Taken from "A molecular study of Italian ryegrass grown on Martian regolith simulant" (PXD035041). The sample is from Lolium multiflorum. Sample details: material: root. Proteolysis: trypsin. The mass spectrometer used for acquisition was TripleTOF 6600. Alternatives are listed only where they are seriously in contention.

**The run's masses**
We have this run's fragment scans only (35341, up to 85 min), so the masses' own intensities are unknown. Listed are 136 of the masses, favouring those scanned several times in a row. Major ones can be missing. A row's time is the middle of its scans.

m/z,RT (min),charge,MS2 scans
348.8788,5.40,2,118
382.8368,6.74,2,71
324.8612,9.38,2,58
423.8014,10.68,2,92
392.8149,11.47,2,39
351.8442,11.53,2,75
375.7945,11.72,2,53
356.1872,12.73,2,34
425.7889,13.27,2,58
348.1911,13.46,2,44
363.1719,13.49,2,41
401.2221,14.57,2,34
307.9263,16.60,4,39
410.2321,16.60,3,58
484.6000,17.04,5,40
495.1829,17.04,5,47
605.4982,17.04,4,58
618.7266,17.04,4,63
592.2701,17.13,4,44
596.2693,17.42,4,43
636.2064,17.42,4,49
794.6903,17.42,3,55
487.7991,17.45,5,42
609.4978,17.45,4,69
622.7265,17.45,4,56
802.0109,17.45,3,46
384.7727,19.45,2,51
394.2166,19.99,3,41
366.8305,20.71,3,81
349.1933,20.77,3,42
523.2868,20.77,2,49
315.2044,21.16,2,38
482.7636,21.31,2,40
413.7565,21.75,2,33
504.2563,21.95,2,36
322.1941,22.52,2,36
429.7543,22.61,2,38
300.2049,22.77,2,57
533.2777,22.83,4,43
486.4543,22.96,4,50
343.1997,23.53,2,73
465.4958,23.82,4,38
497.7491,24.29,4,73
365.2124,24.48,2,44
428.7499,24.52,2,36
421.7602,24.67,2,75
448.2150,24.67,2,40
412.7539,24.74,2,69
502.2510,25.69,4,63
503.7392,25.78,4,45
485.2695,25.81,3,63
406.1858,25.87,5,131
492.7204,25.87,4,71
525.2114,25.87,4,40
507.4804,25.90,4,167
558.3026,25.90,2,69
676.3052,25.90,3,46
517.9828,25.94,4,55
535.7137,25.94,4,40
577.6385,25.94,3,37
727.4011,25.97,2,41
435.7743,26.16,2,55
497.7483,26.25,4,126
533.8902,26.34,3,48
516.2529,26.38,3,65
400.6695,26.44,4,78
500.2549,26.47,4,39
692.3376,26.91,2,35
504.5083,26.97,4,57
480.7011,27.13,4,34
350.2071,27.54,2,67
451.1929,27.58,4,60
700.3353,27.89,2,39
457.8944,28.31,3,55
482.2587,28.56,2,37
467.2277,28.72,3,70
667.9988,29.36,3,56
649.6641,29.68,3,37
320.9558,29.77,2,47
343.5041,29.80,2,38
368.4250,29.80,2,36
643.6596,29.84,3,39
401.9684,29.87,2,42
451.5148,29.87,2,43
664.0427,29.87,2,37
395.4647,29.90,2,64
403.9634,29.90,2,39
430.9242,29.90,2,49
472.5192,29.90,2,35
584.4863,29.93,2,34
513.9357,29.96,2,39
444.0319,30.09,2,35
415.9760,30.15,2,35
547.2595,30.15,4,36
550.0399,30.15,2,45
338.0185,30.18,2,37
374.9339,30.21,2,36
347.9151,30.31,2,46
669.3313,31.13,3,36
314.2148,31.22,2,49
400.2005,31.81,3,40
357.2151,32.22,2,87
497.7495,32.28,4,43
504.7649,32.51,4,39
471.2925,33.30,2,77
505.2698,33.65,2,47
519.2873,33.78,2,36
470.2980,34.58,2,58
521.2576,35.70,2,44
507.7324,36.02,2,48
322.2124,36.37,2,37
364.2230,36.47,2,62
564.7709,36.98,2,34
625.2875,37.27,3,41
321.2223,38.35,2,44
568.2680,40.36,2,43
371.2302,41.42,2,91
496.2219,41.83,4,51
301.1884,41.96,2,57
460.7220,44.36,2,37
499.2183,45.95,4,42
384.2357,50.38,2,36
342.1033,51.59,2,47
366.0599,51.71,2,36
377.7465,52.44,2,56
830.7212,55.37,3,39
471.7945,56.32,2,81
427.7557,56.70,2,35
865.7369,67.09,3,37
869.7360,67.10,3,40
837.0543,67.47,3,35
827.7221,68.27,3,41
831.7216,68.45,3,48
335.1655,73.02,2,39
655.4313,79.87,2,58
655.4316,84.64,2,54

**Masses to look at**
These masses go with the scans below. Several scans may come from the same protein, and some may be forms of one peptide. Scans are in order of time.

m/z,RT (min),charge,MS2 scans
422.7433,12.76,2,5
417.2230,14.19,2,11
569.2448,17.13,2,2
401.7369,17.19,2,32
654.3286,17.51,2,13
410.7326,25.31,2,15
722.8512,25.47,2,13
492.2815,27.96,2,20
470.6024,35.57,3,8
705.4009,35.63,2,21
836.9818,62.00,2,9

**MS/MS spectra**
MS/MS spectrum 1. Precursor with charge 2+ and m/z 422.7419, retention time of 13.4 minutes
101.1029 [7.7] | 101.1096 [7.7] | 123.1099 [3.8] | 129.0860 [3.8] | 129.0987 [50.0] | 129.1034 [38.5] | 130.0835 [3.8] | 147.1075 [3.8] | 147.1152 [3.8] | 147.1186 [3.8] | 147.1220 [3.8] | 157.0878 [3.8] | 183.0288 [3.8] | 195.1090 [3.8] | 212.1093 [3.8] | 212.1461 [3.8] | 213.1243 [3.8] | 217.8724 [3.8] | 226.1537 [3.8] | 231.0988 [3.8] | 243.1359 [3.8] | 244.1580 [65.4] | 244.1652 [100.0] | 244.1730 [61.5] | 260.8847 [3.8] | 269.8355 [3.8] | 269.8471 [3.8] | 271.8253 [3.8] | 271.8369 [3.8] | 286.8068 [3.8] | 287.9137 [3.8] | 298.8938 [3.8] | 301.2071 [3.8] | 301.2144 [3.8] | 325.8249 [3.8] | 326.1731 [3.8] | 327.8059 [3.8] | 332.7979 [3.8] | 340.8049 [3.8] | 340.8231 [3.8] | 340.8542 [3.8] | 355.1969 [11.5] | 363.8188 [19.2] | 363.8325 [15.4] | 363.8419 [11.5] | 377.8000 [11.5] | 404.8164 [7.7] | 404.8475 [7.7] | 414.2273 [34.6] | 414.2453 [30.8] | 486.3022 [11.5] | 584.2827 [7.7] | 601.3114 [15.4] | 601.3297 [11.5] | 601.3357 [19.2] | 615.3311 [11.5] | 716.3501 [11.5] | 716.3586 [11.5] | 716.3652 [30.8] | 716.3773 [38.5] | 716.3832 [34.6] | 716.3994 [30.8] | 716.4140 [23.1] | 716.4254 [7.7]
Best candidate: KTELEPK
Posterior probability: 99%
From: Salt stress root protein RS1 (QYE76_051595, A0AAD8SS65)
Annotated peaks:
147.1152 → y1
244.1652 → y2
486.3022 → y4
615.3311 → y5
716.3832 → y6
601.3114 → b5
129.1034 → y1-H2O
130.0835 → y1-NH3
226.1537 → y2-H2O
355.1969 → y3-H2O
212.1461 → b2-H2O
213.1243 → b2-NH3
584.2827 → b5-NH3
101.1096 → a1
414.2273 → prec-NH3 2+

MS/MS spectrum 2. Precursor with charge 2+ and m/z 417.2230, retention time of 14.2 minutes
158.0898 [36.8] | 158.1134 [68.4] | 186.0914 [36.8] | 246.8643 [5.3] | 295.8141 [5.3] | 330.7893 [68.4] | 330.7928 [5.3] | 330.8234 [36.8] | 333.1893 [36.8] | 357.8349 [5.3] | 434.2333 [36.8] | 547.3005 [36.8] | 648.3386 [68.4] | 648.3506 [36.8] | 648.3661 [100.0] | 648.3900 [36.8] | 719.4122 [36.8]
Best candidate: NATLTGEK
Posterior probability: 99%
From: Tr-type G domain-containing protein (QYE76_022614, A0AAD8RB96)
Annotated peaks:
333.1893 → y3
434.2333 → y4
547.3005 → y5
648.3506 → y6
719.4122 → y7
186.0914 → b2
158.0898 → a2

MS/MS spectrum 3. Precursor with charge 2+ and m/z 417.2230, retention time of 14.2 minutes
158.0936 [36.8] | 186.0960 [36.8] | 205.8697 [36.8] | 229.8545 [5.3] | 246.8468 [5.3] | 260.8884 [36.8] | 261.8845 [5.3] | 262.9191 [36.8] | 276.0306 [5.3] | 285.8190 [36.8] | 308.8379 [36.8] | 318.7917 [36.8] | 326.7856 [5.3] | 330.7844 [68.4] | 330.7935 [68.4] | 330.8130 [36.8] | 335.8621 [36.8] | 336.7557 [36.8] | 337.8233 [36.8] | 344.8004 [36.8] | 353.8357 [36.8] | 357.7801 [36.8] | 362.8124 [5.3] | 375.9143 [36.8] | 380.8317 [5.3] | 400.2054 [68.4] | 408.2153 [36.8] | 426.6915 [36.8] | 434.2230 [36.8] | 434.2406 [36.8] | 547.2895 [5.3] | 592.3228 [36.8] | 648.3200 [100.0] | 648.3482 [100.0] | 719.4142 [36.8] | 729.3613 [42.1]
The same precursor as scan 2 and at about the same time. Recurring here: scan 2's y4, y5, y6 and y7.
Best candidate: NATLTGEK
Posterior probability: 99%
From: Tr-type G domain-containing protein (QYE76_022614, A0AAD8RB96)
Annotated peaks:
434.2230 → y4
547.2895 → y5
648.3482 → y6
719.4142 → y7
400.2054 → b4
158.0936 → a2
408.2153 → prec-H2O 2+

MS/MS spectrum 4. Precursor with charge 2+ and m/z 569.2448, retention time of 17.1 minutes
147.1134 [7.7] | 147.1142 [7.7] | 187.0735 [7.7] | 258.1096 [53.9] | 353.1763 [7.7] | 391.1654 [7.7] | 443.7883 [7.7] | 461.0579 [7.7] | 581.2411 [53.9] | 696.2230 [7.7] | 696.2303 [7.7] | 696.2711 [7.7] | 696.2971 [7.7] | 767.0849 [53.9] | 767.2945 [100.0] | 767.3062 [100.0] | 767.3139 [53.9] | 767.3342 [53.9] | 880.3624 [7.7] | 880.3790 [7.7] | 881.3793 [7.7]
Best candidate: EGALADENM(diox)R
Posterior probability: 85%
From: Tr-type G domain-containing protein (QYE76_022614, A0AAD8RB96)
Annotated peaks:
581.2411 → y4
696.2711 → y5
767.2945 → y6
880.3790 → y7
187.0735 → b2
258.1096 → b3
353.1763 → b4-H2O
881.3793 → y7 isotope

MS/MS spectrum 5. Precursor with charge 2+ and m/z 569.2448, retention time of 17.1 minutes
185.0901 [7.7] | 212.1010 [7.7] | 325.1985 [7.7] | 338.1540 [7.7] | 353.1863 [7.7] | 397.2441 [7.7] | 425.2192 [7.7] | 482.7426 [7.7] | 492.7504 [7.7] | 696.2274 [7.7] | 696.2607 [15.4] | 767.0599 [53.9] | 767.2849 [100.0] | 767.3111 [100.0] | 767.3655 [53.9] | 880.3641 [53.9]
Best candidate: EGALADENM(diox)R
Posterior probability: 40%
From: Tr-type G domain-containing protein (QYE76_022614, A0AAD8RB96), if the peptide is right
Annotated peaks:
338.1540 → y2
696.2607 → y5
767.3111 → y6
880.3641 → y7
353.1863 → b4-H2O

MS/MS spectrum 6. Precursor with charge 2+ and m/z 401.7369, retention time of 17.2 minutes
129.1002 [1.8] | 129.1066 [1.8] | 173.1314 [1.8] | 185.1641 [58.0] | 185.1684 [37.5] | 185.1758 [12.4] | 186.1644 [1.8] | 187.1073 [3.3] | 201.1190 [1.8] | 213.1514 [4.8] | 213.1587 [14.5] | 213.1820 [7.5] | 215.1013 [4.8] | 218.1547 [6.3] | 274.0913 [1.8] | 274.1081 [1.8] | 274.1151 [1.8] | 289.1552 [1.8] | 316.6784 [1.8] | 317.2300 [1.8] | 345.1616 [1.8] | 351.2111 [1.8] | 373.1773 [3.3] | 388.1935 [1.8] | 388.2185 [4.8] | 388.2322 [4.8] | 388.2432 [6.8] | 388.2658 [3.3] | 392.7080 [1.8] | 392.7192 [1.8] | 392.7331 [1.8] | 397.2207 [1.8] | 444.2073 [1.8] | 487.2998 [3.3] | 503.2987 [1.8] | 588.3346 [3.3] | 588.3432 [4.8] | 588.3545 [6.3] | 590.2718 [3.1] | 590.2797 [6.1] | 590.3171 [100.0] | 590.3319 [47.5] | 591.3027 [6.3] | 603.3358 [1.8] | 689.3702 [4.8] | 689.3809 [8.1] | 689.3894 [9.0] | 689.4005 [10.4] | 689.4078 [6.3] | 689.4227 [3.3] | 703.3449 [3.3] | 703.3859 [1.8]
Best candidate: LVSDAVAK
Posterior probability: 90%
From: Salt stress root protein RS1 (QYE76_051595, A0AAD8SS65)
Annotated peaks:
218.1547 → y2
317.2300 → y3
388.2658 → y4
503.2987 → y5
590.3171 → y6
689.3809 → y7
213.1587 → b2
129.1066 → y1-H2O
201.1190 → y2-NH3
397.2207 → b4-H2O
185.1641 → a2
392.7331 → prec-H2O 2+
274.1081 → SDA internal
373.1773 → VSDA internal
186.1644 → a2 isotope

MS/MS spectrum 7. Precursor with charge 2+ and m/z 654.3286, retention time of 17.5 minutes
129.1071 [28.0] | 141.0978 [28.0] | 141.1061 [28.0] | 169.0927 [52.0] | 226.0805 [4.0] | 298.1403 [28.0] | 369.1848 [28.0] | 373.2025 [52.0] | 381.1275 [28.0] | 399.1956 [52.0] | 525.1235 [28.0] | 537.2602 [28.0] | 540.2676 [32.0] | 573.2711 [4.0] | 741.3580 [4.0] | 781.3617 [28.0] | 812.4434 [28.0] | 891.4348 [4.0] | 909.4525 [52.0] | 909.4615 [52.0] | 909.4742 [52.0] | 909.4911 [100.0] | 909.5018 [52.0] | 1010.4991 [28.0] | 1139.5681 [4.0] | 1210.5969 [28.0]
Best candidate: PAETPAPAAEPEK
Posterior probability: 99%
From: Salt stress root protein RS1 (QYE76_051595, A0AAD8SS65)
Annotated peaks:
373.2025 → y3
573.2711 → y5
741.3580 → y7
812.4434 → y8
909.4615 → y9
1010.4991 → y10
1139.5681 → y11
1210.5969 → y12
169.0927 → b2
298.1403 → b3
399.1956 → b4
891.4348 → y9-H2O
141.1061 → a2
537.2602 → PAPAAE internal

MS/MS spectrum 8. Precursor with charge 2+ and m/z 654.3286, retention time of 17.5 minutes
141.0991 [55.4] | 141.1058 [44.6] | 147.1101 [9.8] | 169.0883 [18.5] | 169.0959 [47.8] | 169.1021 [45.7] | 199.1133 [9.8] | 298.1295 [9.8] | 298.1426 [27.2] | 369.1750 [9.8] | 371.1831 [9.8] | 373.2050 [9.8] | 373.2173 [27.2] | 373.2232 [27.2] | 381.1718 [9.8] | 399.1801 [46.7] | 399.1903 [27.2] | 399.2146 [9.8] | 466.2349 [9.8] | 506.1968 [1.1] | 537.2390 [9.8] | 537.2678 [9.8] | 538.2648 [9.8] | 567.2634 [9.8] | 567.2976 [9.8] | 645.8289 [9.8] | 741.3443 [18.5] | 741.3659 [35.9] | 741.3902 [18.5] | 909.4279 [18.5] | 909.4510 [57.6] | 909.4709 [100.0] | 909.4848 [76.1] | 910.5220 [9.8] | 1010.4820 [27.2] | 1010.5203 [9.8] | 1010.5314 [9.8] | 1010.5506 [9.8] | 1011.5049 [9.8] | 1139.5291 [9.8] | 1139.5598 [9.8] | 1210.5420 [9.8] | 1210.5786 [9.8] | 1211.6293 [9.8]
Same precursor as scan 7 and at about the same time. The peaks in common include that scan's b3, b4, y3, y7, y9, y10, y11 and y12.
Best candidate: PAETPAPAAEPEK
Posterior probability: 99%
From: Salt stress root protein RS1 (QYE76_051595, A0AAD8SS65)
Annotated peaks:
147.1101 → y1
373.2050 → y3
741.3659 → y7
371.1831 → y7 2+
909.4709 → y9
1010.5203 → y10
1139.5598 → y11
1210.5786 → y12
169.0959 → b2
298.1426 → b3
399.1903 → b4
567.2634 → b6
381.1718 → b4-H2O
141.0991 → a2
645.8289 → prec-NH3 2+
369.1750 → PAAE internal
399.1801 → AETP internal
537.2678 → PAPAAE internal

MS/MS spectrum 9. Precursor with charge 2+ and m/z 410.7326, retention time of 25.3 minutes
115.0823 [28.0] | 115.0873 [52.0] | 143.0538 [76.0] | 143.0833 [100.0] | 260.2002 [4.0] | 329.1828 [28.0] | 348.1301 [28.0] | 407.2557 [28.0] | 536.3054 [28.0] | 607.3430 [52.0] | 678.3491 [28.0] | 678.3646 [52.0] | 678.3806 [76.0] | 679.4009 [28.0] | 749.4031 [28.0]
Best candidate: AAAAEFLK
Posterior probability: 99%
From: Salt stress root protein RS1 (QYE76_051595, A0AAD8SS65)
Annotated peaks:
260.2002 → y2
407.2557 → y3
536.3054 → y4
607.3430 → y5
678.3806 → y6
749.4031 → y7
143.0833 → b2
115.0873 → a2

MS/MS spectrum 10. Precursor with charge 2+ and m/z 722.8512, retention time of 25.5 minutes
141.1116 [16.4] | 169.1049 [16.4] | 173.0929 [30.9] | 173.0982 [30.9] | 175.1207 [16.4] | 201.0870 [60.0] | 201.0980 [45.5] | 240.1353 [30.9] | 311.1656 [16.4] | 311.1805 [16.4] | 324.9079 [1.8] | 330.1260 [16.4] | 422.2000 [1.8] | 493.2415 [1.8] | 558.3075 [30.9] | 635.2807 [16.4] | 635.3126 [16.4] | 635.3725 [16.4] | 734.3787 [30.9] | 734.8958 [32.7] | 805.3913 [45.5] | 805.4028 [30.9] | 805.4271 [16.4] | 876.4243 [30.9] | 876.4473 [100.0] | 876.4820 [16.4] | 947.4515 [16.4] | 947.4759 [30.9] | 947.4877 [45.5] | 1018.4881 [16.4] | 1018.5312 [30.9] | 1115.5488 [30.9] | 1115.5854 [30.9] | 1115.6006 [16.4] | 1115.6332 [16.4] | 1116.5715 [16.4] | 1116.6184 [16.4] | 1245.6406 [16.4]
Best candidate: AEEPAAAAVEETTR
Posterior probability: 99%
From: Salt stress root protein RS1 (QYE76_051595, A0AAD8SS65)
Annotated peaks:
175.1207 → y1
635.3126 → y5
734.3787 → y6
805.4028 → y7
876.4473 → y8
947.4759 → y9
1018.5312 → y10
1115.5854 → y11
558.3075 → y11 2+
201.0870 → b2
330.1260 → b3
173.0929 → a2
240.1353 → PAA internal
1116.5715 → y11 isotope

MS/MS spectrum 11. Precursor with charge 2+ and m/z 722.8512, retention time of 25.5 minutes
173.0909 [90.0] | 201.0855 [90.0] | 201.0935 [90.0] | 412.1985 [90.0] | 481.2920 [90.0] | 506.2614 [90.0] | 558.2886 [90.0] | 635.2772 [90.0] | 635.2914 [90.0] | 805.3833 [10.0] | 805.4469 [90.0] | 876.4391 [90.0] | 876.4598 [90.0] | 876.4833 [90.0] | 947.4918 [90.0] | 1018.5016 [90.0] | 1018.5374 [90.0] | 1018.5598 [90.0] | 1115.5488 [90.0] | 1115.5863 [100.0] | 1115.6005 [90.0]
The same precursor as scan 10 and at about the same time. The peaks in common include that scan's b2, y8, y9 and y11.
Best candidate: AEEPAAAAVEETTR
Posterior probability: 99%
From: Salt stress root protein RS1 (QYE76_051595, A0AAD8SS65)
Annotated peaks:
506.2614 → y4
635.2914 → y5
805.3833 → y7
876.4391 → y8
947.4918 → y9
1018.5016 → y10
1115.5863 → y11
558.2886 → y11 2+
201.0855 → b2
173.0909 → a2

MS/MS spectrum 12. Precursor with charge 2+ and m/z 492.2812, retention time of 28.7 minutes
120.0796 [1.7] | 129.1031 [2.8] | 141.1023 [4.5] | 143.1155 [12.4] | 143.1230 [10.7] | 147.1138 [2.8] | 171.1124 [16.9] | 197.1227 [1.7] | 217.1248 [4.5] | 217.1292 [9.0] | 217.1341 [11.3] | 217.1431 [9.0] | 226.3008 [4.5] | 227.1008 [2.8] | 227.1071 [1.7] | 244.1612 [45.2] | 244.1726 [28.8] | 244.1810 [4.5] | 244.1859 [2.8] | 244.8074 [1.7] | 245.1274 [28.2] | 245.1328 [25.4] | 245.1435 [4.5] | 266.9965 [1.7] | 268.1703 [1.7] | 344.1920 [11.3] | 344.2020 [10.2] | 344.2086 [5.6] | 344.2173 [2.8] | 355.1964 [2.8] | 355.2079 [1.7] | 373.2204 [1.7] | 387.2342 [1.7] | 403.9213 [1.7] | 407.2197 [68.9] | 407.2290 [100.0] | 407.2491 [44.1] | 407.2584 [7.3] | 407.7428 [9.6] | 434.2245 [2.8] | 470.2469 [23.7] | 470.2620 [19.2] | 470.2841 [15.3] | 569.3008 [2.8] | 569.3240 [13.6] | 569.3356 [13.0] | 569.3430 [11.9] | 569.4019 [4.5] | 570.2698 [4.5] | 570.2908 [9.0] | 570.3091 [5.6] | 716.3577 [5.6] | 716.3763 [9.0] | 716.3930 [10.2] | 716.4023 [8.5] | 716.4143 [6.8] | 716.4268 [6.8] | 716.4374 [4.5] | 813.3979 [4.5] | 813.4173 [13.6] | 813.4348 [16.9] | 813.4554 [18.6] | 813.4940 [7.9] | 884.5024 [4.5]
Best candidate: VAPFVPEPK
Posterior probability: 99%
From: Salt stress root protein RS1 (QYE76_051595, A0AAD8SS65)
Annotated peaks:
147.1138 → y1
244.1612 → y2
373.2204 → y3
470.2620 → y4
569.3240 → y5
716.4023 → y6
813.4554 → y7
407.2290 → y7 2+
884.5024 → y8
171.1124 → b2
268.1703 → b3
129.1031 → y1-H2O
355.1964 → y3-H2O
434.2245 → y8-NH3 2+
143.1155 → a2
344.2020 → PFV internal
570.2908 → PFVPE internal
120.0796 → immonium F

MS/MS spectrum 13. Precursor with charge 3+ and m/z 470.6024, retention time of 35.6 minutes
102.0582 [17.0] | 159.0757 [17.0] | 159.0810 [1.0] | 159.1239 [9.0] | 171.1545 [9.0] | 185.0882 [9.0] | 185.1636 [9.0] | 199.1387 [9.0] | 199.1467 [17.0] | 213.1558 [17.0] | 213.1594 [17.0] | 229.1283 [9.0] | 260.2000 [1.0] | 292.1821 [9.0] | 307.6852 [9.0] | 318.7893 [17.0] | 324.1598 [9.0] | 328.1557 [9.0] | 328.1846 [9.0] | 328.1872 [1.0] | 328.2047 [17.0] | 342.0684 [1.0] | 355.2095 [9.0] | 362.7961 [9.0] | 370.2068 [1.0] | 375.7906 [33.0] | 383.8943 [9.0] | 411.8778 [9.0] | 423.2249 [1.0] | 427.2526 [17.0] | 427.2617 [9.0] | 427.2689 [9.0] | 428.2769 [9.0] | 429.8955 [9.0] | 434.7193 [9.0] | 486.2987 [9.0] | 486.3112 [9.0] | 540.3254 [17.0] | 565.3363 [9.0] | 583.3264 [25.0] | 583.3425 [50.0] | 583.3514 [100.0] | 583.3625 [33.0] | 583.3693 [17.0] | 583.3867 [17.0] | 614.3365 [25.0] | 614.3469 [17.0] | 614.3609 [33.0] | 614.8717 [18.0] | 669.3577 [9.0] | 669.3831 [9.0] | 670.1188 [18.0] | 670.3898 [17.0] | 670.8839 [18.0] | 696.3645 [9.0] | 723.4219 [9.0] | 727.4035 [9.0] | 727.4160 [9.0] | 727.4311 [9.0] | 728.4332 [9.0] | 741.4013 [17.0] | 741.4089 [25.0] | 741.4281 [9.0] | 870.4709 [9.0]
Best candidate: VVEVIEASPPEIK
Posterior probability: 99%
From: Salt stress root protein RS1 (QYE76_051595, A0AAD8SS65)
Annotated peaks:
260.2000 → y2
486.2987 → y4
583.3425 → y5
292.1821 → y5 2+
670.3898 → y6
741.4089 → y7
870.4709 → y8
199.1467 → b2
328.1872 → b3
427.2526 → b4
540.3254 → b5
669.3831 → b6
565.3363 → y5-H2O
723.4219 → y7-H2O
171.1545 → a2
324.1598 → PPE internal
102.0582 → immonium E

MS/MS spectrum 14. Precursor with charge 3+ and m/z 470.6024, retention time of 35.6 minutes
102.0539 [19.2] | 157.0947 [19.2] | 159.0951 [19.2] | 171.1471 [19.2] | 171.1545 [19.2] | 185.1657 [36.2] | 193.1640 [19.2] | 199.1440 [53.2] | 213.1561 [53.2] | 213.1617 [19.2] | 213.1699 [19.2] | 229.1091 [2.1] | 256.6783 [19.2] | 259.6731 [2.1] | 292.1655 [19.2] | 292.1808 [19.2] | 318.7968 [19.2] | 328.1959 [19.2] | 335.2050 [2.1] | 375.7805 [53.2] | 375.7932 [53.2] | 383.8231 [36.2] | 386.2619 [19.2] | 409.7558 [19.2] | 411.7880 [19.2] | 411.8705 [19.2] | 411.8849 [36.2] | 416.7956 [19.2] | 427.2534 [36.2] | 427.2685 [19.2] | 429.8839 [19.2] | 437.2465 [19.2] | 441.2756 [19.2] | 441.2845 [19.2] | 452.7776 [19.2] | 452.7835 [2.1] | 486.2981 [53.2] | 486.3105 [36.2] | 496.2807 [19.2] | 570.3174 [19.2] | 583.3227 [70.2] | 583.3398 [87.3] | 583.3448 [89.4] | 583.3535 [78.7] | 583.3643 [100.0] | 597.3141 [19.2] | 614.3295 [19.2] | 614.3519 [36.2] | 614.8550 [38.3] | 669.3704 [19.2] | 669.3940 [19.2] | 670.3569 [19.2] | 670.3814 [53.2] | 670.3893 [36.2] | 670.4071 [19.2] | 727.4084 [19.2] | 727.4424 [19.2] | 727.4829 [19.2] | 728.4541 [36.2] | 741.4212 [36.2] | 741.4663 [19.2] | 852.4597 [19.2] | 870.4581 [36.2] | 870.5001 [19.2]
The same precursor as scan 13 and at about the same time. The peaks in common include that scan's b4, b6, y4, y5, y5 2+, y6, y7 and y8.
Best candidate: VVEVIEASPPEIK
Posterior probability: 99%
From: Salt stress root protein RS1 (QYE76_051595, A0AAD8SS65)
Annotated peaks:
486.2981 → y4
583.3448 → y5
292.1808 → y5 2+
670.3814 → y6
741.4212 → y7
870.4581 → y8
199.1440 → b2
328.1959 → b3
427.2534 → b4
669.3704 → b6
852.4597 → y8-H2O
597.3141 → y11-H2O 2+
171.1471 → a2
437.2465 → PPEI internal
441.2756 → VEVI internal
102.0539 → immonium E

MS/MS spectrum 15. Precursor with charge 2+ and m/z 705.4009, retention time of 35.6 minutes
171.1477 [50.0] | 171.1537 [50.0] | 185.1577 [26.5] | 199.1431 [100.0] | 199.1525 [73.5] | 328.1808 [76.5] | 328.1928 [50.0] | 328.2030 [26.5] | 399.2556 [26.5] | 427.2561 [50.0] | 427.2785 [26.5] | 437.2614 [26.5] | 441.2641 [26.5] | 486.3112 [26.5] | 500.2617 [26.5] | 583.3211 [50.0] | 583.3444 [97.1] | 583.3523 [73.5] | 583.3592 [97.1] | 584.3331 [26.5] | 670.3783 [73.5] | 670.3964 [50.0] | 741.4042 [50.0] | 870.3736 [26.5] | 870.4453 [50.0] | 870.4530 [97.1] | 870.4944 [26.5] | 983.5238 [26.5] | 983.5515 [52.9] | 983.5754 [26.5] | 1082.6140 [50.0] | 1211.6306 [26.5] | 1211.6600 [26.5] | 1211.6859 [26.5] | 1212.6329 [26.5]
The same neutral mass as scan 13, in a different charge state and at about the same time. Shared peaks include that scan's b2, b3, b4, y4, y5, y6, y7 and y8.
Best candidate: VVEVIEASPPEIK
Posterior probability: 99%
From: Salt stress root protein RS1 (QYE76_051595, A0AAD8SS65)
Annotated peaks:
486.3112 → y4
583.3444 → y5
670.3783 → y6
741.4042 → y7
870.4530 → y8
983.5515 → y9
1082.6140 → y10
1211.6600 → y11
199.1431 → b2
328.1808 → b3
427.2561 → b4
171.1477 → a2
399.2556 → a4
328.1928 → VEV internal

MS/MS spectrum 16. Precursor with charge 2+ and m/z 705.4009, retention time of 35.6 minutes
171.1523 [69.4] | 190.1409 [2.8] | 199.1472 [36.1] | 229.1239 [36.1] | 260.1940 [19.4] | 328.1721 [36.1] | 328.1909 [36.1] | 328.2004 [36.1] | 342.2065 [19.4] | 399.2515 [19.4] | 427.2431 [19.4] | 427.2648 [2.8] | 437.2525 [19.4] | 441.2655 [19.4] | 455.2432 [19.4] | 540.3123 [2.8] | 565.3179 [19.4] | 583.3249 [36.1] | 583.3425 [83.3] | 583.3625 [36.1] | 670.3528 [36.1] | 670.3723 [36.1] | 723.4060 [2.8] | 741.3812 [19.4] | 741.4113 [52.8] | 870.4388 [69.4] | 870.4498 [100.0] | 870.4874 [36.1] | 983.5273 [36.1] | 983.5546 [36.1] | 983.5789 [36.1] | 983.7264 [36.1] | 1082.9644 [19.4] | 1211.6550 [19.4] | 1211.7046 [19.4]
The same precursor as scan 15 and at about the same time. The peaks in common include that scan's b2, b4, y5, y6, y7, y8 and y11.
Best candidate: VVEVIEASPPEIK
Posterior probability: 99%
From: Salt stress root protein RS1 (QYE76_051595, A0AAD8SS65)
Annotated peaks:
260.1940 → y2
583.3425 → y5
670.3723 → y6
741.4113 → y7
870.4498 → y8
983.5273 → y9
1211.6550 → y11
199.1472 → b2
328.1909 → b3
427.2648 → b4
565.3179 → y5-H2O
723.4060 → y7-H2O
171.1523 → a2
342.2065 → EVI internal
441.2655 → VEVI internal

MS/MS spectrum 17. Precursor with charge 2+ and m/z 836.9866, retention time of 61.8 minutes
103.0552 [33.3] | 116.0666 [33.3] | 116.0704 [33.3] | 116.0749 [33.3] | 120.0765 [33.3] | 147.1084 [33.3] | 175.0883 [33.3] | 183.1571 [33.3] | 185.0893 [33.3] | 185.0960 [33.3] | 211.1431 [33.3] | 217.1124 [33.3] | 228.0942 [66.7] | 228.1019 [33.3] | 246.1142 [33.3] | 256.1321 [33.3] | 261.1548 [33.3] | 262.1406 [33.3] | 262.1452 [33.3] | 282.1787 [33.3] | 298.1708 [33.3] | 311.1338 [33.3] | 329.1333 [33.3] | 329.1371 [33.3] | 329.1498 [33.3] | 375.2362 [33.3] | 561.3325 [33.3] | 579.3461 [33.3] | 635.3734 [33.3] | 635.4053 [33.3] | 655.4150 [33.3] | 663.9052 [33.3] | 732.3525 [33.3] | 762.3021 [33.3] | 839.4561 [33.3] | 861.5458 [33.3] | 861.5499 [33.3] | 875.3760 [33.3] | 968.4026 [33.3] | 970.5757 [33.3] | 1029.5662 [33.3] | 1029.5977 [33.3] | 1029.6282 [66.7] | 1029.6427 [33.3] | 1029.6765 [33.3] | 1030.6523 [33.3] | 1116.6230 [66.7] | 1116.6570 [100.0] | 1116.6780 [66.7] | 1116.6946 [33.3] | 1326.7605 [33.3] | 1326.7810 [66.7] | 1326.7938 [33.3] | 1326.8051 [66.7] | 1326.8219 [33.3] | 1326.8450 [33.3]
Best candidate: SGTTPLSPAIIFILDK
Posterior probability: 90%
From: Salt stress root protein RS1 (QYE76_051595, A0AAD8SS65)
Annotated peaks:
147.1084 → y1
262.1406 → y2
375.2362 → y3
635.3734 → y5
861.5458 → y7
1029.6282 → y9
1116.6570 → y10
1326.8051 → y12
663.9052 → y12 2+
246.1142 → b3
655.4150 → y12-NH3 2+
228.0942 → b3-H2O
329.1498 → b4-H2O
256.1321 → SPA internal
282.1787 → PAI internal
298.1708 → PLS internal
579.3461 → PLSPAI internal

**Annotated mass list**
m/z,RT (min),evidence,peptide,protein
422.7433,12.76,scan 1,KTELEPK,Salt stress root protein RS1 (A0AAD8SS65)
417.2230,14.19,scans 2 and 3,NATLTGEK,Tr-type G domain-containing protein (A0AAD8RB96)
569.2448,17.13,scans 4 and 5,EGALADENM(diox)R,Tr-type G domain-containing protein (A0AAD8RB96)
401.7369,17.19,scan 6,LVSDAVAK,Salt stress root protein RS1 (A0AAD8SS65)
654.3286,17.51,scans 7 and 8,PAETPAPAAEPEK,Salt stress root protein RS1 (A0AAD8SS65)
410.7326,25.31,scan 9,AAAAEFLK,Salt stress root protein RS1 (A0AAD8SS65)
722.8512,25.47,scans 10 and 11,AEEPAAAAVEETTR,Salt stress root protein RS1 (A0AAD8SS65)
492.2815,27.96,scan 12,VAPFVPEPK,Salt stress root protein RS1 (A0AAD8SS65)
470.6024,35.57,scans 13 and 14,VVEVIEASPPEIK,Salt stress root protein RS1 (A0AAD8SS65)
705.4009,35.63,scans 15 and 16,VVEVIEASPPEIK,Salt stress root protein RS1 (A0AAD8SS65)
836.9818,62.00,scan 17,SGTTPLSPAIIFILDK,Salt stress root protein RS1 (A0AAD8SS65)

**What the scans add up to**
- Scans 1, 6, 7, 8, 9, 10, 11, 12, 13, 14, 15, 16 and 17: 8 peptides of Salt stress root protein RS1 (QYE76_051595, A0AAD8SS65). These scans cover residues 24-31, 46-65, 100-132, 137-150 and 187-199 of its 200 residues.
- Scans 2, 3 and 4: 2 peptides of Tr-type G domain-containing protein (QYE76_022614, A0AAD8RB96). These scans cover residues 464-471 and 674-683 of its 843 residues. Scan 5 may belong here too.